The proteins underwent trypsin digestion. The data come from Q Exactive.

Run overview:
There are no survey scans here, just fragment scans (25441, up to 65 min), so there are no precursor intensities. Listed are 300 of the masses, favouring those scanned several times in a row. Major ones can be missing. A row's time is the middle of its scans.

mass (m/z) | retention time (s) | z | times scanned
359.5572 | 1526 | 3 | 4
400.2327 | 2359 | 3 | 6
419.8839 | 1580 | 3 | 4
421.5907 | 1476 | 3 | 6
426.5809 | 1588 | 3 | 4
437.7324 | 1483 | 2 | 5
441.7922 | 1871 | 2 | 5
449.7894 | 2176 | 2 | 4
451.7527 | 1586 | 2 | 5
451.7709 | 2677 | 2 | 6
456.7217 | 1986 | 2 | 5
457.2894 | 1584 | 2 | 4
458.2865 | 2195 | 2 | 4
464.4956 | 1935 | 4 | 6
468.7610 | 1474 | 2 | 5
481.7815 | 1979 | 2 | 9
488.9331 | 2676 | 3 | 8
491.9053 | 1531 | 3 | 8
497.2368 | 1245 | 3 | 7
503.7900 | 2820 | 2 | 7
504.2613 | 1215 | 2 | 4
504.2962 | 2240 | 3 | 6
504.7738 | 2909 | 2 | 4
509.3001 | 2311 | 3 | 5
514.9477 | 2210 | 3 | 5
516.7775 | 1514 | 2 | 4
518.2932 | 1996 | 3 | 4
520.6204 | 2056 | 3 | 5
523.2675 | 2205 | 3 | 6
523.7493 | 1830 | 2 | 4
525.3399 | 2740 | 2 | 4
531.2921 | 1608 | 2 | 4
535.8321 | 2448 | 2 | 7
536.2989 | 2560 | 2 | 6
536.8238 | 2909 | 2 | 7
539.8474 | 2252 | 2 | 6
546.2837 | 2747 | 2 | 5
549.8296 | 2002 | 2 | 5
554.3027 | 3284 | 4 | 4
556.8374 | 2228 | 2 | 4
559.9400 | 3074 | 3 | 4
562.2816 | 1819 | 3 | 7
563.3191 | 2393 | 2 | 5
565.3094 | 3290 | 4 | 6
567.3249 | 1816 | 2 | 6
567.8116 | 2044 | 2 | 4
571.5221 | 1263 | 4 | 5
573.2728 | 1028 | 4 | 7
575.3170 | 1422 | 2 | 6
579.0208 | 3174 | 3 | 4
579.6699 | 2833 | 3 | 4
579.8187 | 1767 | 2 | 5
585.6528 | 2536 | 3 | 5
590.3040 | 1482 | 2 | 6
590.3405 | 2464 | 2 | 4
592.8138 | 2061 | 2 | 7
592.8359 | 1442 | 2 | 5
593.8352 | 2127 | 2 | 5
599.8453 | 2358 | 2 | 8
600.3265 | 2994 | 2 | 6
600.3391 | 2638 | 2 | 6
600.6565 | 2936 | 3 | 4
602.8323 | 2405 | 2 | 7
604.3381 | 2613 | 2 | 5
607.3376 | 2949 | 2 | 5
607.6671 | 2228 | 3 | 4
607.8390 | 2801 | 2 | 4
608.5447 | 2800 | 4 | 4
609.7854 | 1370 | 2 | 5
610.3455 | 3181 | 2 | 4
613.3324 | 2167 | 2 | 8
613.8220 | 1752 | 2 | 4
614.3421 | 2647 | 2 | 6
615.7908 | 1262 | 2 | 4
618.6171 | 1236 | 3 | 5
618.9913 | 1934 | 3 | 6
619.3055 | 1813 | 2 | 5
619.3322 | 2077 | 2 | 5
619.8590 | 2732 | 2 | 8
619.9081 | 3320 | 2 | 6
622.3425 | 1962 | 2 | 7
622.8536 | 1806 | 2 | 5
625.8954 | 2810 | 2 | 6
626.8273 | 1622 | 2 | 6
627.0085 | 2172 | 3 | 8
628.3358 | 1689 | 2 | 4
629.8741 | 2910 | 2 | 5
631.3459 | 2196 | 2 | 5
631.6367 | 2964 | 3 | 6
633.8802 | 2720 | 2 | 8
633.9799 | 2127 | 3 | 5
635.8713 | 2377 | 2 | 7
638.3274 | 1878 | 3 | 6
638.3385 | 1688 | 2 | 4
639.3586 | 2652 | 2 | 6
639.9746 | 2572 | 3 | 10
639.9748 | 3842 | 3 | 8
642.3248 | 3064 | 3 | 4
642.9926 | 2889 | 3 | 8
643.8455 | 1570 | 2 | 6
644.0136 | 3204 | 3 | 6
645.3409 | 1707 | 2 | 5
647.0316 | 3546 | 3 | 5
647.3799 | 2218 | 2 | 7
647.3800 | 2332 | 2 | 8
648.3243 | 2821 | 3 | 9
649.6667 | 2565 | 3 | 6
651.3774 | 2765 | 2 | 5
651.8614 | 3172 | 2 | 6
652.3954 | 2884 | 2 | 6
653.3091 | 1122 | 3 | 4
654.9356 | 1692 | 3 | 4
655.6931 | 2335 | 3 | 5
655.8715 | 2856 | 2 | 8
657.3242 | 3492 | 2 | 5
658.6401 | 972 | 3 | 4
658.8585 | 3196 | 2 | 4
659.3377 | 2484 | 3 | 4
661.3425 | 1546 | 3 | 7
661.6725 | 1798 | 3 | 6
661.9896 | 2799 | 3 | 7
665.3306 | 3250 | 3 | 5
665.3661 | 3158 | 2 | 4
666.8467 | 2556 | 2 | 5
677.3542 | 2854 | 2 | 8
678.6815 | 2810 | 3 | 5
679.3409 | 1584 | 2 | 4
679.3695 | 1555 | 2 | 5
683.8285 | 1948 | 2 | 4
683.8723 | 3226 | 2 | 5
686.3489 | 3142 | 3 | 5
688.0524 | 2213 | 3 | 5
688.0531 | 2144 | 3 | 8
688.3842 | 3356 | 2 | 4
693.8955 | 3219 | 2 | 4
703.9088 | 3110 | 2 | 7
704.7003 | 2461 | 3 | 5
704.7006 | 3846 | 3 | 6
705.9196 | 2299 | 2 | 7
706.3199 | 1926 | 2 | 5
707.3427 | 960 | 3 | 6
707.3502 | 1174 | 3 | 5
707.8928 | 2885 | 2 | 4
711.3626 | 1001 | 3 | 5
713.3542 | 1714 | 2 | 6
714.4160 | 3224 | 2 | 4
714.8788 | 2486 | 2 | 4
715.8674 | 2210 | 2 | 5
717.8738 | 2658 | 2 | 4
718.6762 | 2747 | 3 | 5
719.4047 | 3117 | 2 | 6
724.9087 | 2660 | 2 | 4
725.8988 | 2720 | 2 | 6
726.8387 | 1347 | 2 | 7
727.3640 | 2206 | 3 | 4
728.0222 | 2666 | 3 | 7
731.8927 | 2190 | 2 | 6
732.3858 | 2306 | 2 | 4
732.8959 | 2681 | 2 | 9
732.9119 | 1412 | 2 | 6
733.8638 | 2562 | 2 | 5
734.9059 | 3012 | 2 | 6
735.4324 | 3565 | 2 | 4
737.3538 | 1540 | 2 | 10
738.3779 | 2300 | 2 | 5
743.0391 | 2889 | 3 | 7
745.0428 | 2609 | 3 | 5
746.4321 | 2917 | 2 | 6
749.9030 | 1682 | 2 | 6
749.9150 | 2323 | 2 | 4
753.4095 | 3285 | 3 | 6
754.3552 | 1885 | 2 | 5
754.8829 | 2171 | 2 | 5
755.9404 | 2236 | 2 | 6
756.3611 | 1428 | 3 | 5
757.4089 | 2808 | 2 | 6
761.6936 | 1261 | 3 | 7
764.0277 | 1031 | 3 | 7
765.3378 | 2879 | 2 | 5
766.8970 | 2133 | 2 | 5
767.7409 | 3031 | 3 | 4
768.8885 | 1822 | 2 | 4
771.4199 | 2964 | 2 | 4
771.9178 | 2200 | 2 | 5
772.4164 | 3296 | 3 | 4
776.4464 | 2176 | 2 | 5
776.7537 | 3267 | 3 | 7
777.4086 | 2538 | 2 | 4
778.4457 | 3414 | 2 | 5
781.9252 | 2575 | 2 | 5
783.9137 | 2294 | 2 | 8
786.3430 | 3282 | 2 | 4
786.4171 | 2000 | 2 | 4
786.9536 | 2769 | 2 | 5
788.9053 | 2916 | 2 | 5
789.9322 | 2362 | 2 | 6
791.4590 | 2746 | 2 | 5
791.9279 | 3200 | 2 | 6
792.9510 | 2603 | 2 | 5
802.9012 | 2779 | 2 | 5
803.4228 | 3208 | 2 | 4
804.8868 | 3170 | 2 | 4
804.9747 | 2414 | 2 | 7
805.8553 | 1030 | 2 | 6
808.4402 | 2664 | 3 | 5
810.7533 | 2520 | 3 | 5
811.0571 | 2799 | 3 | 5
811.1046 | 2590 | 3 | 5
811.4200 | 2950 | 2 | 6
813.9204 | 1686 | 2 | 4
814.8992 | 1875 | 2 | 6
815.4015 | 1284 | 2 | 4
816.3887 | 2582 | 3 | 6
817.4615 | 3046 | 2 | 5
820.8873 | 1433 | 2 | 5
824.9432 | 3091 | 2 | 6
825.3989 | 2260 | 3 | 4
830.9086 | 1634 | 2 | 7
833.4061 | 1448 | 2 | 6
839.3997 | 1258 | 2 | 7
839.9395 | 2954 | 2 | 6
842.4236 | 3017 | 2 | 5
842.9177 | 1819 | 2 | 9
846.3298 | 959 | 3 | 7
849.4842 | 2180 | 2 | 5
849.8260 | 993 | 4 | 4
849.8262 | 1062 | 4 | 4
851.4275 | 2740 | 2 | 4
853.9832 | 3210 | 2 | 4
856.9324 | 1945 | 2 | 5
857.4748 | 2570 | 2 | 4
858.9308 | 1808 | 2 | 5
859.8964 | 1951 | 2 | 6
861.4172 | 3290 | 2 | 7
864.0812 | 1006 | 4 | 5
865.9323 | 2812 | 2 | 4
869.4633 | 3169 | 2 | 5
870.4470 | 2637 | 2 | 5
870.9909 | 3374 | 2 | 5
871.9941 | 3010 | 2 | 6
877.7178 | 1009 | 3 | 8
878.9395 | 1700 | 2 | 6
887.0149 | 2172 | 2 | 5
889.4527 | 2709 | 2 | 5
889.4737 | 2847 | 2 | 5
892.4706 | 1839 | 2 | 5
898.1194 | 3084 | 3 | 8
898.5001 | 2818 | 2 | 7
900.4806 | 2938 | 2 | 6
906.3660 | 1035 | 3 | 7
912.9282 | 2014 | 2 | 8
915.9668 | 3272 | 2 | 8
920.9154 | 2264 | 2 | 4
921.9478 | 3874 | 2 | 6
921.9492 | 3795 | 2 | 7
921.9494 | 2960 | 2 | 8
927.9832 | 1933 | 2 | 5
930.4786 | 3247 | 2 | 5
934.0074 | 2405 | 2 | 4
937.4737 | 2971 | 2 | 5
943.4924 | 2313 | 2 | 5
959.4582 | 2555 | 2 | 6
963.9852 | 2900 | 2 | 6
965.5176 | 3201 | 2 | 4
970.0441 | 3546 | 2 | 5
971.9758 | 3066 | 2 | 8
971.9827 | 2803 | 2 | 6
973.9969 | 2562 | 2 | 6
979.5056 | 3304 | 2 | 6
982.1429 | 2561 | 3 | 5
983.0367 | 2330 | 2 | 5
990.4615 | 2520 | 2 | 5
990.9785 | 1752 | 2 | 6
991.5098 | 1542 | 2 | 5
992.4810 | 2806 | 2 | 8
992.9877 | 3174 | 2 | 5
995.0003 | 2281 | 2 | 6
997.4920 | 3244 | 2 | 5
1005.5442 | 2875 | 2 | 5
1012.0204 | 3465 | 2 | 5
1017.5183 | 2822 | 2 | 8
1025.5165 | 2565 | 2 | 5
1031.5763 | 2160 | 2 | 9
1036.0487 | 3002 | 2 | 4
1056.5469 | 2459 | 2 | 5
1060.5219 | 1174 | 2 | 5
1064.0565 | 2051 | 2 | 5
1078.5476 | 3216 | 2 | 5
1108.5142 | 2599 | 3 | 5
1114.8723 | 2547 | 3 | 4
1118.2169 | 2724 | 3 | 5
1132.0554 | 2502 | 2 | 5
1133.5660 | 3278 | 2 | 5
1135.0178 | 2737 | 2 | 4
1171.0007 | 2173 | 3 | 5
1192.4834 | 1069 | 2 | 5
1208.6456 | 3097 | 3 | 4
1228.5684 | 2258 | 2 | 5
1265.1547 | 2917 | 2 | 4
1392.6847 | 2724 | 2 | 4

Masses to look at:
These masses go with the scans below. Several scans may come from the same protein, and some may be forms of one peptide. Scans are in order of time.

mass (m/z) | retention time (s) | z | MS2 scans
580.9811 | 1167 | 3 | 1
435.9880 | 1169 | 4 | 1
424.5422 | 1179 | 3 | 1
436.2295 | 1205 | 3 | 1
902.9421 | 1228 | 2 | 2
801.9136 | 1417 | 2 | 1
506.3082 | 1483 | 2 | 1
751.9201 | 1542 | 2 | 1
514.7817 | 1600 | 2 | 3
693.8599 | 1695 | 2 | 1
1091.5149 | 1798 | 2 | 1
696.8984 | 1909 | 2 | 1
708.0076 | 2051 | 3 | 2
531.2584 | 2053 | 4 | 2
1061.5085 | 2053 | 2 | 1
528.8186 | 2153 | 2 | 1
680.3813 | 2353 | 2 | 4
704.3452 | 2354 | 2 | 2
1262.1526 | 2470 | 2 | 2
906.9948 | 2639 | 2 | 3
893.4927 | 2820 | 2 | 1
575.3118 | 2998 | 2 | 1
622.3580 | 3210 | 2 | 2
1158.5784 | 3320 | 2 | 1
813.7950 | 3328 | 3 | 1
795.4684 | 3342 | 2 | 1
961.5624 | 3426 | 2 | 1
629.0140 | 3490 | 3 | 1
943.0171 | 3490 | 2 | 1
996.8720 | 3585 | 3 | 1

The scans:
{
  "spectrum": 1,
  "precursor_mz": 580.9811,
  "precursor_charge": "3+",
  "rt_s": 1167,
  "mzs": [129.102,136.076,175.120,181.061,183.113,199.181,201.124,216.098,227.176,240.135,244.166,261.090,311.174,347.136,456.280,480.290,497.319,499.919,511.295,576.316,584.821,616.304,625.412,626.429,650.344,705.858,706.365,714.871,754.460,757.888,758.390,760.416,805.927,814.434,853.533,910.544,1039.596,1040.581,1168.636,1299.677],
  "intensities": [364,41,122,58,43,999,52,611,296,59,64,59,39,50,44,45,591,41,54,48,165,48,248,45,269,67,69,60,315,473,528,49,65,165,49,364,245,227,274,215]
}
Marked peaks: 129.10 [y1-18], 183.11 [LS-18 internal], 199.18 [a2], 201.12 [LS internal], 216.10 [SQ internal], 227.18 [b2], 244.17 [y2], 261.09 [ME internal], 480.29 [y4-17], 497.32 [y4], 511.30 [y9-18^2], 576.32 [y10-17^2], 584.82 [y10^2], 625.41 [y5], 650.34 [y11^2], 705.86 [y12-17^2], 706.37 [y12-17^2 13C], 754.46 [y6], 757.89 [y13^2], 758.39 [y13^2 13C], 805.93 [y14-17^2], 814.43 [y14^2], 853.53 [y7], 910.54 [y8], 1039.60 [y9], 1168.64 [y10], 1299.68 [y11]
Match: ILSQMEEGVEKPRPK
Confidence: firm

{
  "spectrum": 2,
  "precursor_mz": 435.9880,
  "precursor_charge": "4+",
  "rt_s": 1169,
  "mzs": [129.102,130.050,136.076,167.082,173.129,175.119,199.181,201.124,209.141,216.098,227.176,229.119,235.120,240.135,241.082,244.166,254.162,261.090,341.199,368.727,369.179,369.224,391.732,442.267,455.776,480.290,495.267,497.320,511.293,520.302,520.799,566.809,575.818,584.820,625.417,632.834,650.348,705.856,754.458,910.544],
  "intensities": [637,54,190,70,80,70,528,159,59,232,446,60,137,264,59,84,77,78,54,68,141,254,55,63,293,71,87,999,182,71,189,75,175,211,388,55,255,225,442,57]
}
The same neutral mass as scan 1, at another charge and at about the same time. The peaks in common include that scan's b2, y2, y4, y5, y6, y8, y10^2 and y11^2.
Marked peaks: 129.10 [y1-18], 173.13 [LS-28 internal], 199.18 [a2], 201.12 [LS internal], 209.14 [y5^3], 216.10 [SQ internal], 227.18 [b2], 229.12 [VE internal], 244.17 [y2], 254.16 [PR internal], 261.09 [ME internal], 368.73 [y6-18^2], 369.22 [y6-17^2], 442.27 [b4], 455.78 [y8^2], 480.29 [y4-17], 497.32 [y4], 511.29 [y9-18^2], 520.30 [y9^2], 575.82 [y10-18^2], 584.82 [y10^2], 625.42 [y5], 650.35 [y11^2], 705.86 [y12-17^2], 754.46 [y6], 910.54 [y8]
Match: ILSQMEEGVEKPRPK
Confidence: firm

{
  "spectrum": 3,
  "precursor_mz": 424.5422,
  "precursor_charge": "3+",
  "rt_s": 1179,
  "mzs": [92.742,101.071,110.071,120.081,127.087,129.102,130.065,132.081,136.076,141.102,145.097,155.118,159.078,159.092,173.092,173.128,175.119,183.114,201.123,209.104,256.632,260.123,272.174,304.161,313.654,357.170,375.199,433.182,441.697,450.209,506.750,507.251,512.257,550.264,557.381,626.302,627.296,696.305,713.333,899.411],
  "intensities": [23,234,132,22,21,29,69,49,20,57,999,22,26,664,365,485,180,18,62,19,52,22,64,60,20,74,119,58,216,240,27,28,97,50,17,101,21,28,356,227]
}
Marked peaks: 110.07 [immonium H], 145.10 [a2], 159.08 [AS internal], 159.09 [immonium W], 173.09 [b2], 173.13 [SL-28 internal], 175.12 [y1], 183.11 [SL-18 internal], 201.12 [SL internal], 209.10 [HA internal], 256.63 [y4^2], 260.12 [b3], 304.16 [y2], 313.65 [y5^2], 357.17 [y6^2], 375.20 [y3], 441.70 [y7-17^2], 450.21 [y7^2], 506.75 [y8^2], 507.25 [y8^2 13C], 512.26 [y4], 550.26 [y9^2], 626.30 [y5], 696.31 [y6-17], 713.33 [y6], 899.41 [y7]
Match: TASLWSNHAER
Confidence: firm

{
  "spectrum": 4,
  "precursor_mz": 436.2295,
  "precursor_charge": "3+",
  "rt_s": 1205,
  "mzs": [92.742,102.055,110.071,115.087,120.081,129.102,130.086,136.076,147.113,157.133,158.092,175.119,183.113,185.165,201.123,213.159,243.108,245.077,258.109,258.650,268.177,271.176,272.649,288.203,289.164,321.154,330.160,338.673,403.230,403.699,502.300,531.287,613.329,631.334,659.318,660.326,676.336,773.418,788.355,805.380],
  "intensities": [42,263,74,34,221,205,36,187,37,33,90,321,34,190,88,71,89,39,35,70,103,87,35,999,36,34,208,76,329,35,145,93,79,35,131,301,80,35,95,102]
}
Marked peaks: 102.06 [immonium E], 120.08 [immonium F], 158.09 [y1-17], 175.12 [y1], 245.08 [ED internal], 268.18 [b2-17], 271.18 [y2-17], 272.65 [b4-17^2], 288.20 [y2], 330.16 [b5-17^2], 338.67 [b5^2], 403.23 [y3], 502.30 [y4], 613.33 [y5-18], 631.33 [y5], 659.32 [b5-17], 676.34 [b5], 788.36 [b6-17], 805.38 [b6]
Match: KRFEDEVDLR
Confidence: firm

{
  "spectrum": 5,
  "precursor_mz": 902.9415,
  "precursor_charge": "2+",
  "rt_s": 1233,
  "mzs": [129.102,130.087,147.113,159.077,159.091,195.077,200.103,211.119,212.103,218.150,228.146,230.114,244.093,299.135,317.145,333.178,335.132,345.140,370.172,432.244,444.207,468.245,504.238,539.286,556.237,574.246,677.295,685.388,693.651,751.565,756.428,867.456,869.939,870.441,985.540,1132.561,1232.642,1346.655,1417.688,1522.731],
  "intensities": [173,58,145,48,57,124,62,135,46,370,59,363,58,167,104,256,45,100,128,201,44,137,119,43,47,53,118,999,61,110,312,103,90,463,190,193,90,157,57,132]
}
Marked peaks: 129.10 [y1-18], 130.09 [y1-17], 147.11 [y1], 159.08 [SA internal], 200.10 [QA internal], 212.10 [b2-18], 218.15 [y2], 230.11 [b2], 299.14 [b3-18], 317.15 [b3], 333.18 [y3], 345.14 [SAAD internal], 370.17 [b4-18], 432.24 [y4], 468.25 [PGVVD internal], 539.29 [PGVVDA internal], 556.24 [b6-18], 574.25 [b6], 685.39 [y7], 756.43 [y8], 867.46 [y9-17], 985.54 [y10], 1132.56 [y11], 1346.66 [y13], 1417.69 [y14]
Match: TQSAADVM[Oxidation]TQAPGVVDAK
Confidence: firm

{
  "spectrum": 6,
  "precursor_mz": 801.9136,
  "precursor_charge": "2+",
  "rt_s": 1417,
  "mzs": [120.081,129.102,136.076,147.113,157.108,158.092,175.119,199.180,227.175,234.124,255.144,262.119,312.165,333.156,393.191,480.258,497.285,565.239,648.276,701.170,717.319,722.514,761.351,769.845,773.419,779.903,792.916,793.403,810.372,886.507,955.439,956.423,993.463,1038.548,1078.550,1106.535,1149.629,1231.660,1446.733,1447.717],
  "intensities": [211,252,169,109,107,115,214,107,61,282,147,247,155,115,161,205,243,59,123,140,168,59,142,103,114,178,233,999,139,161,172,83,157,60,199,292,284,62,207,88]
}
Marked peaks: 136.08 [immonium Y], 157.11 [y1-18], 158.09 [y1-17], 175.12 [y1], 255.14 [y2-17], 312.17 [y3-17], 480.26 [y5-17], 497.29 [y5], 717.32 [b6], 773.42 [y7], 792.92 [p-18^2], 793.40 [p-17^2], 886.51 [y8], 993.46 [b8], 1078.55 [a9], 1106.54 [b9], 1446.73 [y13]
Match: RSETNEIYIPAGPR
Confidence: good

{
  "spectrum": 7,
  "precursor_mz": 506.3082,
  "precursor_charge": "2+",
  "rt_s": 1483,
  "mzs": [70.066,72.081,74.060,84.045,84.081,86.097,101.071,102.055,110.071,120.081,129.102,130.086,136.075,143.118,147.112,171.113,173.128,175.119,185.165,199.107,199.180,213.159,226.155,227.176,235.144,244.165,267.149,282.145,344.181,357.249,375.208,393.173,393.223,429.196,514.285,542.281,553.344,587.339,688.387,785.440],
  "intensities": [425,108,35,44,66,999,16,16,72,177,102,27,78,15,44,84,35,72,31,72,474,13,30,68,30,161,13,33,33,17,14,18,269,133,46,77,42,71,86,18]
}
Marked peaks: 70.07 [immonium P], 74.06 [immonium T], 84.05 [immonium E-18], 84.08 [immonium K-17], 86.10 [immonium L/I], 102.06 [immonium E], 129.10 [y1-18], 130.09 [y1-17], 147.11 [y1], 171.11 [PT-28 internal], 199.11 [PT internal], 199.18 [a2], 226.16 [y2-18], 227.18 [b2], 244.17 [y2], 344.18 [TEL internal], 357.25 [y3], 393.22 [y7^2], 429.20 [PTTE internal], 542.28 [PTTEL internal], 587.34 [y5], 688.39 [y6], 785.44 [y7]
Match: IIPTTELPK
Confidence: firm

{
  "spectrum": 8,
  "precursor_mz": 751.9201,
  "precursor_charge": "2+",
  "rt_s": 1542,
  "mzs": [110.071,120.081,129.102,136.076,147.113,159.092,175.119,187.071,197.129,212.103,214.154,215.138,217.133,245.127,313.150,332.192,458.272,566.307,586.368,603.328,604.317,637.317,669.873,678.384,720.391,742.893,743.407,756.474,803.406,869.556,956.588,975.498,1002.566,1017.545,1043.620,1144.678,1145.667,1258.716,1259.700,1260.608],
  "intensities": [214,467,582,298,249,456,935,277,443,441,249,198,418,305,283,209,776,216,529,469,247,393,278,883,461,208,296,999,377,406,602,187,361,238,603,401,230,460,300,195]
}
Marked peaks: 120.08 [immonium F], 175.12 [y1], 197.13 [PV internal], 212.10 [PN internal], 217.13 [a2], 245.13 [b2], 313.15 [PNT internal], 458.27 [y4], 586.37 [y5], 669.87 [y13-17^2], 678.38 [y13^2], 743.41 [p-17^2], 756.47 [y7], 869.56 [y8], 956.59 [y9], 1043.62 [y10], 1144.68 [y11], 1258.72 [y12]
Match: FPNTSSIGIKPVSR
Confidence: firm

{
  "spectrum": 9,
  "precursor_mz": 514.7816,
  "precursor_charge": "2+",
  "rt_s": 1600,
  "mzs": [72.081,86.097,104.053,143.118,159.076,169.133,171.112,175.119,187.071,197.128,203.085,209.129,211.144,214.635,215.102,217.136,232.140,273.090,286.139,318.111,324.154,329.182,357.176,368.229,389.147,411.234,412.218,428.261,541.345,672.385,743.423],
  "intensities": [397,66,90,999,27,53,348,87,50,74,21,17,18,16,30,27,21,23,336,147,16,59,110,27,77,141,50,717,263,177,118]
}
Marked peaks: 72.08 [immonium V], 86.10 [immonium L/I], 104.05 [immonium M], 143.12 [a2], 159.08 [DA-28 internal], 169.13 [PV-28 internal], 171.11 [b2], 175.12 [y1], 187.07 [DA internal], 197.13 [PV internal], 203.09 [AM internal], 211.14 [IP internal], 215.10 [VD internal], 232.14 [y2], 286.14 [b3], 318.11 [DAM internal], 329.18 [a4], 357.18 [b4], 411.23 [y4-17], 428.26 [y4], 541.35 [y5], 672.39 [y6], 743.42 [y7]
Match: AVDAMIPVGR
Confidence: firm

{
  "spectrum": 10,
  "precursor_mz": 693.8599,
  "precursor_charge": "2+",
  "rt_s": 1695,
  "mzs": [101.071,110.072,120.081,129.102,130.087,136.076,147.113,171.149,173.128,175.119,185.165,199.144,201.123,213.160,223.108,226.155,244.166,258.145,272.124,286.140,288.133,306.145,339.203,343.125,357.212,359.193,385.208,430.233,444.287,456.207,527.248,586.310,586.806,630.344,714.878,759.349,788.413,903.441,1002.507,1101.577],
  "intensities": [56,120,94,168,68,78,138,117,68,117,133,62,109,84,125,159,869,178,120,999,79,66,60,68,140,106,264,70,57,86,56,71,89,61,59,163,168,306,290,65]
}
Marked peaks: 129.10 [y1-18], 130.09 [y1-17], 147.11 [y1], 171.15 [VV-28 internal], 173.13 [SI-28 internal], 185.17 [IV-28 internal], 199.14 [VV internal], 201.12 [SI internal], 213.16 [IV internal], 226.16 [y2-18], 244.17 [y2], 258.15 [a3], 272.12 [VDG internal], 286.14 [b3], 357.21 [a4], 359.19 [y3], 385.21 [b4], 430.23 [y4], 630.34 [y6], 788.41 [y8], 903.44 [y9], 1002.51 [y10], 1101.58 [y11]
Match: GDIVVDGTSIADPK
Confidence: firm

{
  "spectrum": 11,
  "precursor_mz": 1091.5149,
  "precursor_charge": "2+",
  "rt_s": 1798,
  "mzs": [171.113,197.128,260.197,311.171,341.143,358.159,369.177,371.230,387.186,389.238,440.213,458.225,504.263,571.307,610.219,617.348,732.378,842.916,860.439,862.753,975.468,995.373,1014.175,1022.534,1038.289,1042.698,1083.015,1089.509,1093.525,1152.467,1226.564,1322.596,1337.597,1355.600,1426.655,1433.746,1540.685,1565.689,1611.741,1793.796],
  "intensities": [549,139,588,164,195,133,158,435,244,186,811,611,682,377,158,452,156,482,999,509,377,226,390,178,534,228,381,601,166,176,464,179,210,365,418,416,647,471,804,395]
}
Marked peaks: 171.11 [b2], 260.20 [y2], 358.16 [IDE internal], 369.18 [b4-18], 371.23 [y3-18], 387.19 [b4], 389.24 [y3], 440.21 [b5-18], 458.23 [b5], 504.26 [y4], 571.31 [b6], 617.35 [y5], 732.38 [y6], 860.44 [y8], 975.47 [y9], 1083.02 [p-17^2], 1089.51 [y10], 1093.53 [b11], 1226.56 [y11], 1322.60 [b13], 1337.60 [y12-18], 1355.60 [y12], 1426.66 [y13], 1540.69 [y14], 1565.69 [b16], 1611.74 [y15], 1793.80 [b18]
Match: AVESAIANAEHNDGADIDELK
Confidence: firm

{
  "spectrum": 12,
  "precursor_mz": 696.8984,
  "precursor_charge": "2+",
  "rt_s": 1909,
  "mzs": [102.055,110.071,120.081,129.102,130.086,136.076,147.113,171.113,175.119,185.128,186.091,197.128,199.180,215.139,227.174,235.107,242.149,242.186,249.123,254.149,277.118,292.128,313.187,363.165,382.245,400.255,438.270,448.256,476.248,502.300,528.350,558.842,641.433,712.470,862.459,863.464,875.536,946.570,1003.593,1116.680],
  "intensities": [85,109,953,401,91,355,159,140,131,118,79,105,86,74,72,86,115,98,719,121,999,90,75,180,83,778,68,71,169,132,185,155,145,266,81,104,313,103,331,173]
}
Marked peaks: 102.06 [immonium E], 120.08 [immonium F], 129.10 [y1-18], 130.09 [y1-17], 136.08 [immonium Y], 147.11 [y1], 171.11 [LG internal], 185.13 [AL internal], 235.11 [AY internal], 242.15 [LGA internal], 242.19 [LK internal], 249.12 [a2], 254.15 [PGV internal], 277.12 [b2], 292.13 [GAY internal], 363.17 [GAYA internal], 382.25 [y4-18], 400.26 [y4], 438.27 [y8^2], 502.30 [y10^2], 528.35 [y5], 558.84 [y11^2], 641.43 [y6], 712.47 [y7], 875.54 [y8], 946.57 [y9], 1003.59 [y10], 1116.68 [y11]
Match: FELGAYALKPGVK
Confidence: firm

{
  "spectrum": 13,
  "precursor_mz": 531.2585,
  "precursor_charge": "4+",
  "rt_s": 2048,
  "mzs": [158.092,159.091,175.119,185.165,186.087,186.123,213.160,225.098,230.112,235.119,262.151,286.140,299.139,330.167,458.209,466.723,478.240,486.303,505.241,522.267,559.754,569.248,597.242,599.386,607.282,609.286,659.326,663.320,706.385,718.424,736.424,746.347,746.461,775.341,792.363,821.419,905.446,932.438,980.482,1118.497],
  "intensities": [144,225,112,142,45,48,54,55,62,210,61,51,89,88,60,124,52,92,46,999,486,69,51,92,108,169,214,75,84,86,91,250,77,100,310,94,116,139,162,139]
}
Marked peaks: 158.09 [a2], 159.09 [immonium W], 175.12 [y1], 185.17 [LV-28 internal], 186.09 [b2], 213.16 [LV internal], 225.10 [SH internal], 235.12 [PH internal], 262.15 [y2], 286.14 [VGE internal], 330.17 [y5^2], 458.21 [y7-17^2], 466.72 [y7^2], 478.24 [PHTAA internal], 505.24 [y4-17], 522.27 [y4], 559.75 [y9^2], 607.28 [PHTAAE internal], 609.29 [y10^2], 659.33 [y5], 663.32 [b7], 775.34 [b8-17], 792.36 [b8], 905.45 [b9], 932.44 [y7], 1118.50 [y9]
Match: NAPHTAAELVGEWSHPYSR
Confidence: firm

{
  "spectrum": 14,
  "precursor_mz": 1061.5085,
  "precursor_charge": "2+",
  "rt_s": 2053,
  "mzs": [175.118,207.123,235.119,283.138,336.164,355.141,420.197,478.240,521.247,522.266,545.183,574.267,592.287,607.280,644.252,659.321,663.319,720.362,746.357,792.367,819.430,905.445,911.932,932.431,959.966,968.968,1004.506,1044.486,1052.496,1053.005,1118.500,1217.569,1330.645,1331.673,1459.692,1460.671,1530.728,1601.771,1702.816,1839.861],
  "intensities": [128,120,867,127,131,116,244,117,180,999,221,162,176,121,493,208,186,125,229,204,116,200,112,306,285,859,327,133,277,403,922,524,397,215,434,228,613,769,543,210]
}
The same neutral mass as scan 13, at another charge and at about the same time. The peaks in common include that scan's b7, b8, b9, y1, y4, y5, y7 and y9.
Marked peaks: 175.12 [y1], 207.12 [PH-28 internal], 235.12 [PH internal], 283.14 [b3], 336.16 [PHT internal], 420.20 [b4], 478.24 [PHTAA internal], 521.25 [b5], 522.27 [y4], 574.27 [b6-18], 592.29 [b6], 607.28 [PHTAAE internal], 659.32 [y5], 663.32 [b7], 746.36 [y6], 792.37 [b8], 905.45 [b9], 911.93 [y16-17^2], 932.43 [y7], 959.97 [y17-18^2], 968.97 [y17^2], 1004.51 [b10], 1052.50 [p-18^2], 1053.01 [p-17^2], 1118.50 [y9], 1217.57 [y10], 1330.65 [y11], 1459.69 [y12], 1530.73 [y13], 1601.77 [y14], 1702.82 [y15], 1839.86 [y16]
Match: NAPHTAAELVGEWSHPYSR
Confidence: firm

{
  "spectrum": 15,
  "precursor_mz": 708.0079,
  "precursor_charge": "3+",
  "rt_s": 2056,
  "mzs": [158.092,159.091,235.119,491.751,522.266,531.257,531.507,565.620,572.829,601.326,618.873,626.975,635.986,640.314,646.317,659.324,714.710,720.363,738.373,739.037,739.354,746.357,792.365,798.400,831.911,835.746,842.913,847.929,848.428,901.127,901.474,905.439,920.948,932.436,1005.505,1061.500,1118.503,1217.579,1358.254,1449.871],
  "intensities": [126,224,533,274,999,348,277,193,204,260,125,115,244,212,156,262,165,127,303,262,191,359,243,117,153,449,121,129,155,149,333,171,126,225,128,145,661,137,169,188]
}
The same neutral mass as scan 14, at another charge and at about the same time. Shared peaks include that scan's b8, b9, y4, y5, y6, y7, y9 and y10.
Marked peaks: 158.09 [a2], 159.09 [immonium W], 522.27 [y4], 646.32 [y17^3], 659.32 [y5], 746.36 [y6], 792.37 [b8], 842.91 [y15-18^2], 905.44 [b9], 932.44 [y7], 1118.50 [y9], 1217.58 [y10]
Match: NAPHTAAELVGEWSHPYSR
Confidence: good

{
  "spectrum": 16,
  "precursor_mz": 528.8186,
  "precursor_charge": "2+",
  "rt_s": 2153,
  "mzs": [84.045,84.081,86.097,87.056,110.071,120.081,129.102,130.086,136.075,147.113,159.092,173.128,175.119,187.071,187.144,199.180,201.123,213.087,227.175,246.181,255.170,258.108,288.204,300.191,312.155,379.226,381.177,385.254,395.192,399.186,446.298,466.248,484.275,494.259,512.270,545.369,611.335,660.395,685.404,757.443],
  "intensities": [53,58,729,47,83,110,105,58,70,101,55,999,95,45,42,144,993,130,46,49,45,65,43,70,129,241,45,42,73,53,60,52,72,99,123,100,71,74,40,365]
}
Marked peaks: 84.08 [immonium K-17], 86.10 [immonium L/I], 129.10 [y1-18], 130.09 [y1-17], 147.11 [y1], 173.13 [a2], 201.12 [b2], 213.09 [PD internal], 246.18 [y2], 300.19 [b3], 312.16 [VPD internal], 379.23 [y7^2], 399.19 [PDVS internal], 446.30 [y4], 484.28 [a5], 494.26 [b5-18], 512.27 [b5], 545.37 [y5], 611.34 [b6], 660.40 [y6], 757.44 [y7]
Match: SLVPDVSLVK
Confidence: firm

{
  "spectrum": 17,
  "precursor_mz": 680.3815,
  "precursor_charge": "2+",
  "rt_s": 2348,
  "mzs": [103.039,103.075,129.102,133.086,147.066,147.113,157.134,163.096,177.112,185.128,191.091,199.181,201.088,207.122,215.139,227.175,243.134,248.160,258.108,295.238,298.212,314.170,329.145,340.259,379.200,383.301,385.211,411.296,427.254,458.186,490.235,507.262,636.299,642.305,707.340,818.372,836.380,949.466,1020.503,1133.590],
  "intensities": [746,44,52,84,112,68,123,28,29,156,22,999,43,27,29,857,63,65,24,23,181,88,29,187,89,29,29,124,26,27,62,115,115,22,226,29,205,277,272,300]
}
Marked peaks: 129.10 [y1-18], 147.11 [y1], 157.13 [LA-28 internal], 185.13 [LA internal], 199.18 [a2], 201.09 [EA internal], 215.14 [LE-28 internal], 227.18 [b2], 243.13 [LE internal], 248.16 [y2], 258.11 [EQ internal], 298.21 [ILA internal], 314.17 [ALE internal], 329.15 [AEQ internal], 340.26 [b3], 379.20 [y3], 383.30 [a4], 385.21 [ALEA internal], 411.30 [b4], 427.25 [LALE internal], 458.19 [EAEQ internal], 490.24 [y4-17], 507.26 [y4], 636.30 [y5], 707.34 [y6], 818.37 [y7-18], 836.38 [y7], 949.47 [y8], 1020.50 [y9], 1133.59 [y10]
Match: IILALEAEQMTK
Confidence: firm

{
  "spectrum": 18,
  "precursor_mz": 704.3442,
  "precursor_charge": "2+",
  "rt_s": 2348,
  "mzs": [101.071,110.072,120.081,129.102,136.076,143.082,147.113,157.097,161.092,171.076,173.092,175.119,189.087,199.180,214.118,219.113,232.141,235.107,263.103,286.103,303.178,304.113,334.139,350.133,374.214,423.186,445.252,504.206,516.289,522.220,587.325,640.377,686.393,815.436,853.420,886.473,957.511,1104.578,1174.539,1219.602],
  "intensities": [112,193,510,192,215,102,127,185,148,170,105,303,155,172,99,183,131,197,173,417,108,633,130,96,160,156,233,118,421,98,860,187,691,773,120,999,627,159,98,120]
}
Marked peaks: 120.08 [immonium F], 143.08 [AA internal], 161.09 [a2], 171.08 [b2-18], 175.12 [y1], 189.09 [b2], 214.12 [AAA internal], 219.11 [FA internal], 232.14 [y2], 235.11 [DF-28 internal], 263.10 [DF internal], 286.10 [b3-18], 303.18 [y3], 304.11 [b3], 334.14 [DFA internal], 350.13 [SDF internal], 374.21 [y4], 445.25 [y5], 504.21 [b5-18], 516.29 [y6], 522.22 [b5], 587.33 [y7], 686.39 [y8], 815.44 [y9], 886.47 [y10], 957.51 [y11], 1104.58 [y12], 1219.60 [y13]
Match: TSDFAAEVAAAAAGR
Confidence: firm

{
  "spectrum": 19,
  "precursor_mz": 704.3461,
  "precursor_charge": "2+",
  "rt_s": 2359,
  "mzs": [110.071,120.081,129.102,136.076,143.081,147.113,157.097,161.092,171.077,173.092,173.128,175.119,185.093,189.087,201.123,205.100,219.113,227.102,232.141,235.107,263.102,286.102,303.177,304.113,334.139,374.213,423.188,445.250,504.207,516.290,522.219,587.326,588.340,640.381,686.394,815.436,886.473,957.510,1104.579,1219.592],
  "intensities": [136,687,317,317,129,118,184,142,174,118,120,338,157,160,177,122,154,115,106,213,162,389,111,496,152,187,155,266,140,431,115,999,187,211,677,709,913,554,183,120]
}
The same precursor as scan 18 and at about the same time. Recurring here: scan 18's y5, y6, y7, y8, y9, y10, y11 and y12.
Marked peaks: 120.08 [immonium F], 143.08 [AA internal], 161.09 [a2], 171.08 [b2-18], 175.12 [y1], 189.09 [b2], 219.11 [FA internal], 232.14 [y2], 235.11 [DF-28 internal], 263.10 [DF internal], 286.10 [b3-18], 303.18 [y3], 304.11 [b3], 334.14 [DFA internal], 374.21 [y4], 445.25 [y5], 504.21 [b5-18], 516.29 [y6], 522.22 [b5], 587.33 [y7], 686.39 [y8], 815.44 [y9], 886.47 [y10], 957.51 [y11], 1104.58 [y12]
Match: TSDFAAEVAAAAAGR
Confidence: firm

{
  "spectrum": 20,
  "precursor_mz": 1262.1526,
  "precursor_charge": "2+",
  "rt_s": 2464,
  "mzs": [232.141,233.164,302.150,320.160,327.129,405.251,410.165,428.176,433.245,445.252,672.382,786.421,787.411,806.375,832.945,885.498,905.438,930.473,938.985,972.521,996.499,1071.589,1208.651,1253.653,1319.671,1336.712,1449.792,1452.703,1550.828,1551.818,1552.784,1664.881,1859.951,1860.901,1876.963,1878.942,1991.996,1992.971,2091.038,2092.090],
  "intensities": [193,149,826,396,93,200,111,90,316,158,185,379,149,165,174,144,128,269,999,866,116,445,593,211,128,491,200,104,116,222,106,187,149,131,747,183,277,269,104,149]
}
Marked peaks: 232.14 [y2], 302.15 [b3-18], 320.16 [b3], 327.13 [PDN internal], 405.25 [a4], 428.18 [PDNT internal], 433.25 [b4], 445.25 [y4], 672.38 [y6], 786.42 [y7], 832.95 [y15^2], 885.50 [y8], 930.47 [y17-17^2], 938.99 [y17^2], 972.52 [y9], 996.50 [y18^2], 1071.59 [y10], 1208.65 [y11], 1319.67 [y12-17], 1336.71 [y12], 1449.79 [y13], 1452.70 [b13], 1550.83 [y14], 1664.88 [y15], 1859.95 [y17-17], 1876.96 [y17], 1992.00 [y18]
Match: ATFIVDPDNTIQHVSVNNLNVGR
Confidence: firm

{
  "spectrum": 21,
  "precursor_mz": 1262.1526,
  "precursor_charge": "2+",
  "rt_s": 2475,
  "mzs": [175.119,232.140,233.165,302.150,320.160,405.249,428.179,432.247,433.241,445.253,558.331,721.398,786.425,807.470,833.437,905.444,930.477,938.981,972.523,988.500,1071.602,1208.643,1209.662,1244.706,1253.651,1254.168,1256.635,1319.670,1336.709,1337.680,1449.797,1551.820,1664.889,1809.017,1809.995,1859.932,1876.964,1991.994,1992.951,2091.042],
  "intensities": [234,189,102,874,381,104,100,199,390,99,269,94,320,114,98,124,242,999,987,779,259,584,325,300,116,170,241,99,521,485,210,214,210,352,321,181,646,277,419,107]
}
The same precursor as scan 20 and at about the same time. Recurring here: that scan's y10, y11, y12, y13, y15, y17, y17^2 and y18.
Marked peaks: 175.12 [y1], 232.14 [y2], 302.15 [b3-18], 320.16 [b3], 405.25 [a4], 428.18 [PDNT internal], 433.24 [b4], 445.25 [y4], 558.33 [y5], 786.43 [y7], 930.48 [y17-17^2], 938.98 [y17^2], 972.52 [y9], 1071.60 [y10], 1208.64 [y11], 1253.65 [p-17^2], 1319.67 [y12-17], 1336.71 [y12], 1449.80 [y13], 1664.89 [y15], 1859.93 [y17-17], 1876.96 [y17], 1991.99 [y18], 2091.04 [y19]
Match: ATFIVDPDNTIQHVSVNNLNVGR
Confidence: firm

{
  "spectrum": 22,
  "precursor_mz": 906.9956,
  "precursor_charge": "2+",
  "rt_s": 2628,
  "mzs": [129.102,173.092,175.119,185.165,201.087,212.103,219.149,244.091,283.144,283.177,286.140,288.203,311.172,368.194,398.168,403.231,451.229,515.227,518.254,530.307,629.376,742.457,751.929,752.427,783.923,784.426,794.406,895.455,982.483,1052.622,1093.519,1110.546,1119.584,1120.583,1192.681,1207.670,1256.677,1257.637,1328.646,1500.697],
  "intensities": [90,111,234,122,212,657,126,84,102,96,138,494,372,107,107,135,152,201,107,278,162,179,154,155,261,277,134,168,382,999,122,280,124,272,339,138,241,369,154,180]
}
Marked peaks: 175.12 [y1], 219.15 [a2], 311.17 [PNV internal], 368.19 [PNVG internal], 515.23 [PNVGM[Oxidation] internal], 530.31 [y5], 629.38 [y6], 742.46 [y7], 751.93 [y15-64^2], 752.43 [y15-64^2 13C], 783.92 [y15^2], 784.43 [y15^2 13C], 1052.62 [y10], 1192.68 [y12-64], 1256.68 [y12]
Match: VFPNVGM[Oxidation]PNVLVGLQGR
Confidence: good

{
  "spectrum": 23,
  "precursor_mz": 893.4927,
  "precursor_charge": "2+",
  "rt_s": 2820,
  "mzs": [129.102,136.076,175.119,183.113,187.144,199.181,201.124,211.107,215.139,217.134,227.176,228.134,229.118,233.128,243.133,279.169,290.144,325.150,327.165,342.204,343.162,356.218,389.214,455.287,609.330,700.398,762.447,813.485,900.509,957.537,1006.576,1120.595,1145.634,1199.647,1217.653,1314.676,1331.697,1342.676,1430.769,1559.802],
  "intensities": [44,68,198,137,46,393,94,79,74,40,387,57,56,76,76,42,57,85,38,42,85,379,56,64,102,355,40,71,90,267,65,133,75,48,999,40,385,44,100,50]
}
Marked peaks: 136.08 [immonium Y], 175.12 [y1], 183.11 [SL-18 internal], 187.14 [TL-28 internal], 199.18 [a2], 201.12 [SL internal], 211.11 [EV-18 internal], 215.14 [TL internal], 227.18 [b2], 229.12 [EV internal], 243.13 [IE internal], 290.14 [y2], 325.15 [EVN-18 internal], 342.20 [IEV internal], 343.16 [EVN internal], 356.22 [b3], 389.21 [y3], 455.29 [b4], 609.33 [y11^2], 700.40 [y6], 813.49 [y7], 900.51 [y8], 957.54 [y9], 1120.60 [y10], 1199.65 [y11-18], 1217.65 [y11], 1314.68 [y12-17], 1331.70 [y12], 1430.77 [y13], 1559.80 [y14]
Match: LIEVNPYGSLPTLVDR
Confidence: firm

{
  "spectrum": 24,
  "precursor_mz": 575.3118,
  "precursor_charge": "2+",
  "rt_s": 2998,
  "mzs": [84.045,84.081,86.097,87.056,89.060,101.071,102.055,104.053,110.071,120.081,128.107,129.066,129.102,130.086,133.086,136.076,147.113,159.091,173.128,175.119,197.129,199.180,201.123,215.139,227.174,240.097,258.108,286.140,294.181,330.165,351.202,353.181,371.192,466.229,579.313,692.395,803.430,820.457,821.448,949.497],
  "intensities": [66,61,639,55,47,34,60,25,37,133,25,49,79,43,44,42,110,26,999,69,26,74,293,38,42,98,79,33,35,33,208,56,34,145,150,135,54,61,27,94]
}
Marked peaks: 84.05 [immonium E-18], 84.08 [immonium K-17], 86.10 [immonium L/I], 101.07 [immonium Q], 102.06 [immonium E], 120.08 [immonium F], 129.10 [y1-18], 130.09 [y1-17], 147.11 [y1], 173.13 [a2], 199.18 [IL-28 internal], 201.12 [b2], 227.17 [IL internal], 240.10 [EQ-18 internal], 258.11 [EQ internal], 286.14 [LDG internal], 294.18 [y2], 330.17 [b3], 351.20 [y3], 353.18 [LEQ-18 internal], 371.19 [LEQ internal], 466.23 [y4], 579.31 [y5], 692.40 [y6], 803.43 [y7-17], 820.46 [y7], 949.50 [y8]
Match: SLEQILDGFK
Confidence: firm

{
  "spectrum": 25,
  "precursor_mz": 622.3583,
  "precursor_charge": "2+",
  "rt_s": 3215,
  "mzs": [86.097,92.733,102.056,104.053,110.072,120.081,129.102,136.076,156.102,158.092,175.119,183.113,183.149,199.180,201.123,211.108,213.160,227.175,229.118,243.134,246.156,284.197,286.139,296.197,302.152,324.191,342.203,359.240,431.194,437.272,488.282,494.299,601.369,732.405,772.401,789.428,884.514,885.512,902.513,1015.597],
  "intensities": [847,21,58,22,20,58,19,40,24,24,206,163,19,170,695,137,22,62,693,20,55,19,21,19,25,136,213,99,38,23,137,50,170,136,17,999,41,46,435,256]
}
Marked peaks: 86.10 [immonium L/I], 102.06 [a1], 104.05 [immonium M], 158.09 [y1-17], 175.12 [y1], 199.18 [LL-28 internal], 201.12 [a2], 211.11 [b2-18], 213.16 [VL internal], 227.18 [LL internal], 229.12 [b2], 243.13 [LE internal], 246.16 [y2], 284.20 [LLG internal], 302.15 [LGM internal], 324.19 [b3-18], 342.20 [b3], 359.24 [y3], 431.19 [GMLE internal], 437.27 [b4-18], 488.28 [y4], 494.30 [b5-18], 601.37 [y5], 732.41 [y6], 772.40 [y7-17], 789.43 [y7], 902.51 [y8], 1015.60 [y9]
Match: EVLLGMLELAR
Confidence: firm

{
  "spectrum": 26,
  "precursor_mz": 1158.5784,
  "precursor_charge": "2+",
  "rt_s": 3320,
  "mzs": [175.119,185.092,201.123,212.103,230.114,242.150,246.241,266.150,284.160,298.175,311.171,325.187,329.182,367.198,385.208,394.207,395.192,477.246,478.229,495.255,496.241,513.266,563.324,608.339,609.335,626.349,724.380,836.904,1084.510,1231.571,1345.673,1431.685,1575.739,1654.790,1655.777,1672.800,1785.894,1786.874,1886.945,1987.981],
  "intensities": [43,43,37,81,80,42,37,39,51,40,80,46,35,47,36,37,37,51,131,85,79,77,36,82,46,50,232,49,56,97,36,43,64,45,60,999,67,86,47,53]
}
Marked peaks: 175.12 [y1], 201.12 [TV internal], 212.10 [b2-18], 230.11 [b2], 311.17 [b3-18], 329.18 [b3], 513.27 [b5-18], 626.35 [b6-18], 724.38 [y6], 836.90 [y16^2], 1084.51 [y10], 1231.57 [y11], 1431.69 [y13], 1575.74 [y15], 1654.79 [y16-18], 1655.78 [y16-17], 1672.80 [y16], 1785.89 [y17], 1886.95 [y18], 1987.98 [y19]
Match: QTVTTLPGSSIFSSADSFAMIR
Confidence: firm

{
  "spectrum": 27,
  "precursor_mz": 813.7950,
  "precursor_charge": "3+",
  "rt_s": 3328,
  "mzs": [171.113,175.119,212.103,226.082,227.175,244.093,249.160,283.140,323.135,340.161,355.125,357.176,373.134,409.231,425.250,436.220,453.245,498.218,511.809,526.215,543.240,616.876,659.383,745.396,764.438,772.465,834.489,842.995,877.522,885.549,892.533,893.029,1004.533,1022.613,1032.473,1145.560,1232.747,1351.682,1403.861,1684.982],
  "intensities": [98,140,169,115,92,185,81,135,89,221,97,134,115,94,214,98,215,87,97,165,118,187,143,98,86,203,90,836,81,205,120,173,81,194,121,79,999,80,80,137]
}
Marked peaks: 171.11 [b2], 175.12 [y1], 212.10 [PN internal], 226.08 [EN-18 internal], 227.18 [LI internal], 244.09 [EN internal], 283.14 [PNA internal], 340.16 [PNAG internal], 355.13 [ENE-18 internal], 357.18 [IEN internal], 373.13 [ENE internal], 453.25 [PNAGL internal], 511.81 [y9^2], 526.22 [b5-17], 543.24 [b5], 616.88 [y11^2], 659.38 [y6], 772.47 [y7], 834.49 [y16-17^2], 843.00 [y16^2], 885.55 [y8], 892.53 [y17^2], 893.03 [y17^2 13C], 1022.61 [y9], 1232.75 [y11], 1684.98 [y16]
Match: GIENELVPNAGLPLHLINVTGLR
Confidence: good

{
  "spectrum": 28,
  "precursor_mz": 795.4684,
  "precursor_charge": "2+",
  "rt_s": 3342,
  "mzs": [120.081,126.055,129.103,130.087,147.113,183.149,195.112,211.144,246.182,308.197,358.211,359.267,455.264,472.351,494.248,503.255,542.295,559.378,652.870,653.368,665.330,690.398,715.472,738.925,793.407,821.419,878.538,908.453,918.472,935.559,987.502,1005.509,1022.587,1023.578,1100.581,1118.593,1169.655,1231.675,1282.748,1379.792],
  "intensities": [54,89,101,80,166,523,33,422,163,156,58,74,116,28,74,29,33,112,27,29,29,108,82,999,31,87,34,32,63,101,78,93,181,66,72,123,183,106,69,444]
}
Marked peaks: 120.08 [immonium F], 129.10 [y1-18], 130.09 [y1-17], 147.11 [y1], 183.15 [a2], 195.11 [PP internal], 211.14 [b2], 246.18 [y2], 308.20 [b3], 358.21 [PLF internal], 359.27 [y3], 455.26 [PPLF internal], 472.35 [y4], 542.30 [PPLFS internal], 559.38 [y5], 665.33 [PLFSGY internal], 690.40 [y13^2], 715.47 [y7], 738.93 [y14^2], 878.54 [y8], 935.56 [y9], 1022.59 [y10], 1100.58 [b11-18], 1118.59 [b11], 1169.66 [y11], 1231.68 [b12], 1282.75 [y12], 1379.79 [y13]
Match: IPPLFSGYGVSILVK
Confidence: firm

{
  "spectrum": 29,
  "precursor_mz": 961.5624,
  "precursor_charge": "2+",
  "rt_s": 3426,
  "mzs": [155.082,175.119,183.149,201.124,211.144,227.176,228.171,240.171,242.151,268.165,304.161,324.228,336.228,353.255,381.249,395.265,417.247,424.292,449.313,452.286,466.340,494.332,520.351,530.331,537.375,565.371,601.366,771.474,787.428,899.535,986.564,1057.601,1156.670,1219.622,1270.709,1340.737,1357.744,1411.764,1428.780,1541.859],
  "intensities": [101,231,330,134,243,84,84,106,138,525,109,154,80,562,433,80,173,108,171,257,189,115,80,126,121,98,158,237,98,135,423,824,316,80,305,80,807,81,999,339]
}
Marked peaks: 155.08 [GP internal], 175.12 [y1], 183.15 [PL-28 internal], 201.12 [LS internal], 211.14 [PL internal], 227.18 [LL internal], 240.17 [a3], 242.15 [GLA internal], 268.17 [b3], 304.16 [y2], 324.23 [PLL internal], 353.26 [a4], 381.25 [b4], 417.25 [y3], 466.34 [a5], 494.33 [b5], 530.33 [y4], 601.37 [y5], 771.47 [y7], 899.54 [y8], 986.56 [y9], 1057.60 [y10], 1411.76 [y14-17], 1428.78 [y14], 1541.86 [y15]
Match: IGPLLLSNGASQGLALIER
Confidence: good

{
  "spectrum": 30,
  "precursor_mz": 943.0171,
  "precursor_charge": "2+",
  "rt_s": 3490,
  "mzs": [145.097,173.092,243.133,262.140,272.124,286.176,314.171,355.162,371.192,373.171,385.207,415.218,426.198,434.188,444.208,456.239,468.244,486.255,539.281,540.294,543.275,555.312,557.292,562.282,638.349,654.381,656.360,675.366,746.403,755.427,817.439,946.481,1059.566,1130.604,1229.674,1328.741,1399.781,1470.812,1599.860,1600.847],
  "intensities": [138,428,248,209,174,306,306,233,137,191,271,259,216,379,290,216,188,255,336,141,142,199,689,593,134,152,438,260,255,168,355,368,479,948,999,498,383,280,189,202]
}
Marked peaks: nothing assigned
Match: no peptide assigned

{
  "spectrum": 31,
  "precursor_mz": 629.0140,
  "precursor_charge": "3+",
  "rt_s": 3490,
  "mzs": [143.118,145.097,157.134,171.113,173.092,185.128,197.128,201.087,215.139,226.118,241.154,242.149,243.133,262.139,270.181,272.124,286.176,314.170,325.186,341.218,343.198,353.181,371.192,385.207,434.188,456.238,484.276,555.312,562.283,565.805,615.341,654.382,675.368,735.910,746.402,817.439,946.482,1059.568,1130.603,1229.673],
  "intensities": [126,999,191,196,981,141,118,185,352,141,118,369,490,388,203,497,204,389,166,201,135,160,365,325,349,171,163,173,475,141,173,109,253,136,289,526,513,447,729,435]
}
Marked peaks: 143.12 [AV-28 internal], 145.10 [a2], 157.13 [AI-28 internal], 171.11 [AV internal], 173.09 [b2], 185.13 [AI internal], 201.09 [EA internal], 215.14 [IE-28 internal], 242.15 [AAV internal], 243.13 [IE internal], 262.14 [y2], 270.18 [AVV internal], 272.12 [EAA internal], 286.18 [b3], 314.17 [AIE internal], 341.22 [AAVV internal], 371.19 [EAAV internal], 385.21 [AIEA internal], 434.19 [y4], 565.81 [y11^2], 615.34 [y12^2], 675.37 [y6], 735.91 [y15^2], 746.40 [y7], 817.44 [y8], 946.48 [y9], 1059.57 [y10], 1130.60 [y11], 1229.67 [y12]
Match: TAIEAAVVALEAAVK[Methyl]GDDK
Confidence: tentative
Next best: TAIEAAVVALEAAVKGD[Methyl]DK, speculative

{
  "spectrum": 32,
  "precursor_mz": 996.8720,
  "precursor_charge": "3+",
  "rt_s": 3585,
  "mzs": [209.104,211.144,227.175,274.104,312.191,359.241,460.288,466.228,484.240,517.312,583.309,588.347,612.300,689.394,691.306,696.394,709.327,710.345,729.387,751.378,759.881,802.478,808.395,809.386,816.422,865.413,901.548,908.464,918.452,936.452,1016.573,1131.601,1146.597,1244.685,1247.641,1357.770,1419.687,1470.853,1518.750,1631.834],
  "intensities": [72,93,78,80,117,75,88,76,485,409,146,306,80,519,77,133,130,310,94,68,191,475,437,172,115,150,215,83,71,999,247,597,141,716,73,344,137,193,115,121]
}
Marked peaks: 209.10 [b2], 211.14 [PL internal], 227.18 [LI internal], 274.10 [TGD internal], 312.19 [PLT internal], 359.24 [y3], 460.29 [y4], 484.24 [PLTGD internal], 517.31 [y5], 583.31 [PLTGDV internal], 588.35 [y6], 689.39 [y7], 709.33 [b8], 710.35 [b16^2], 759.88 [b17^2], 802.48 [y8], 808.40 [b9], 816.42 [b18^2], 865.41 [b10], 901.55 [y9], 908.46 [a11], 936.45 [b11], 1016.57 [y10], 1131.60 [y11], 1146.60 [b13], 1244.69 [y12], 1247.64 [b14], 1357.77 [y13], 1419.69 [b16], 1470.85 [y14], 1518.75 [b17], 1631.83 [b18]
Match: AHGEGGSLVGAPLTGDVLIIDDVITAGTAIR
Confidence: firm

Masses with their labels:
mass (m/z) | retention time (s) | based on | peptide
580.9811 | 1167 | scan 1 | ILSQMEEGVEKPRPK
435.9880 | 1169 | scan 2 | ILSQMEEGVEKPRPK
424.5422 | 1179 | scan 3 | TASLWSNHAER
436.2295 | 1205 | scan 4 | KRFEDEVDLR
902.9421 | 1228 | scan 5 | TQSAADVM[Oxidation]TQAPGVVDAK
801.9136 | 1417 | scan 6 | RSETNEIYIPAGPR
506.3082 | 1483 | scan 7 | IIPTTELPK
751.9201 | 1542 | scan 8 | FPNTSSIGIKPVSR
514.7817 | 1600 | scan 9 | AVDAMIPVGR
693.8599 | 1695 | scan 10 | GDIVVDGTSIADPK
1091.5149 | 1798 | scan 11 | AVESAIANAEHNDGADIDELK
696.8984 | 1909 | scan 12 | FELGAYALKPGVK
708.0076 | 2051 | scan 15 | NAPHTAAELVGEWSHPYSR
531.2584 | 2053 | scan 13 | NAPHTAAELVGEWSHPYSR
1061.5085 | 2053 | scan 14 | NAPHTAAELVGEWSHPYSR
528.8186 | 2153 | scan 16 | SLVPDVSLVK
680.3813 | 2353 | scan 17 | IILALEAEQMTK
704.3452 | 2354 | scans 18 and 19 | TSDFAAEVAAAAAGR
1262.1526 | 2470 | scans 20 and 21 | ATFIVDPDNTIQHVSVNNLNVGR
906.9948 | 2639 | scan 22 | VFPNVGM[Oxidation]PNVLVGLQGR
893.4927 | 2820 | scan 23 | LIEVNPYGSLPTLVDR
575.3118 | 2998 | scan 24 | SLEQILDGFK
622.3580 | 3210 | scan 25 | EVLLGMLELAR
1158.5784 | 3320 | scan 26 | QTVTTLPGSSIFSSADSFAMIR
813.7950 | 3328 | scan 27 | GIENELVPNAGLPLHLINVTGLR
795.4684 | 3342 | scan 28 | IPPLFSGYGVSILVK
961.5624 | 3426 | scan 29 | IGPLLLSNGASQGLALIER
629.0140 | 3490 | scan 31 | TAIEAAVVALEAAVK[Methyl]GDDK (only a guess)
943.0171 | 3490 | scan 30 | no label
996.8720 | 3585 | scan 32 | AHGEGGSLVGAPLTGDVLIIDDVITAGTAIR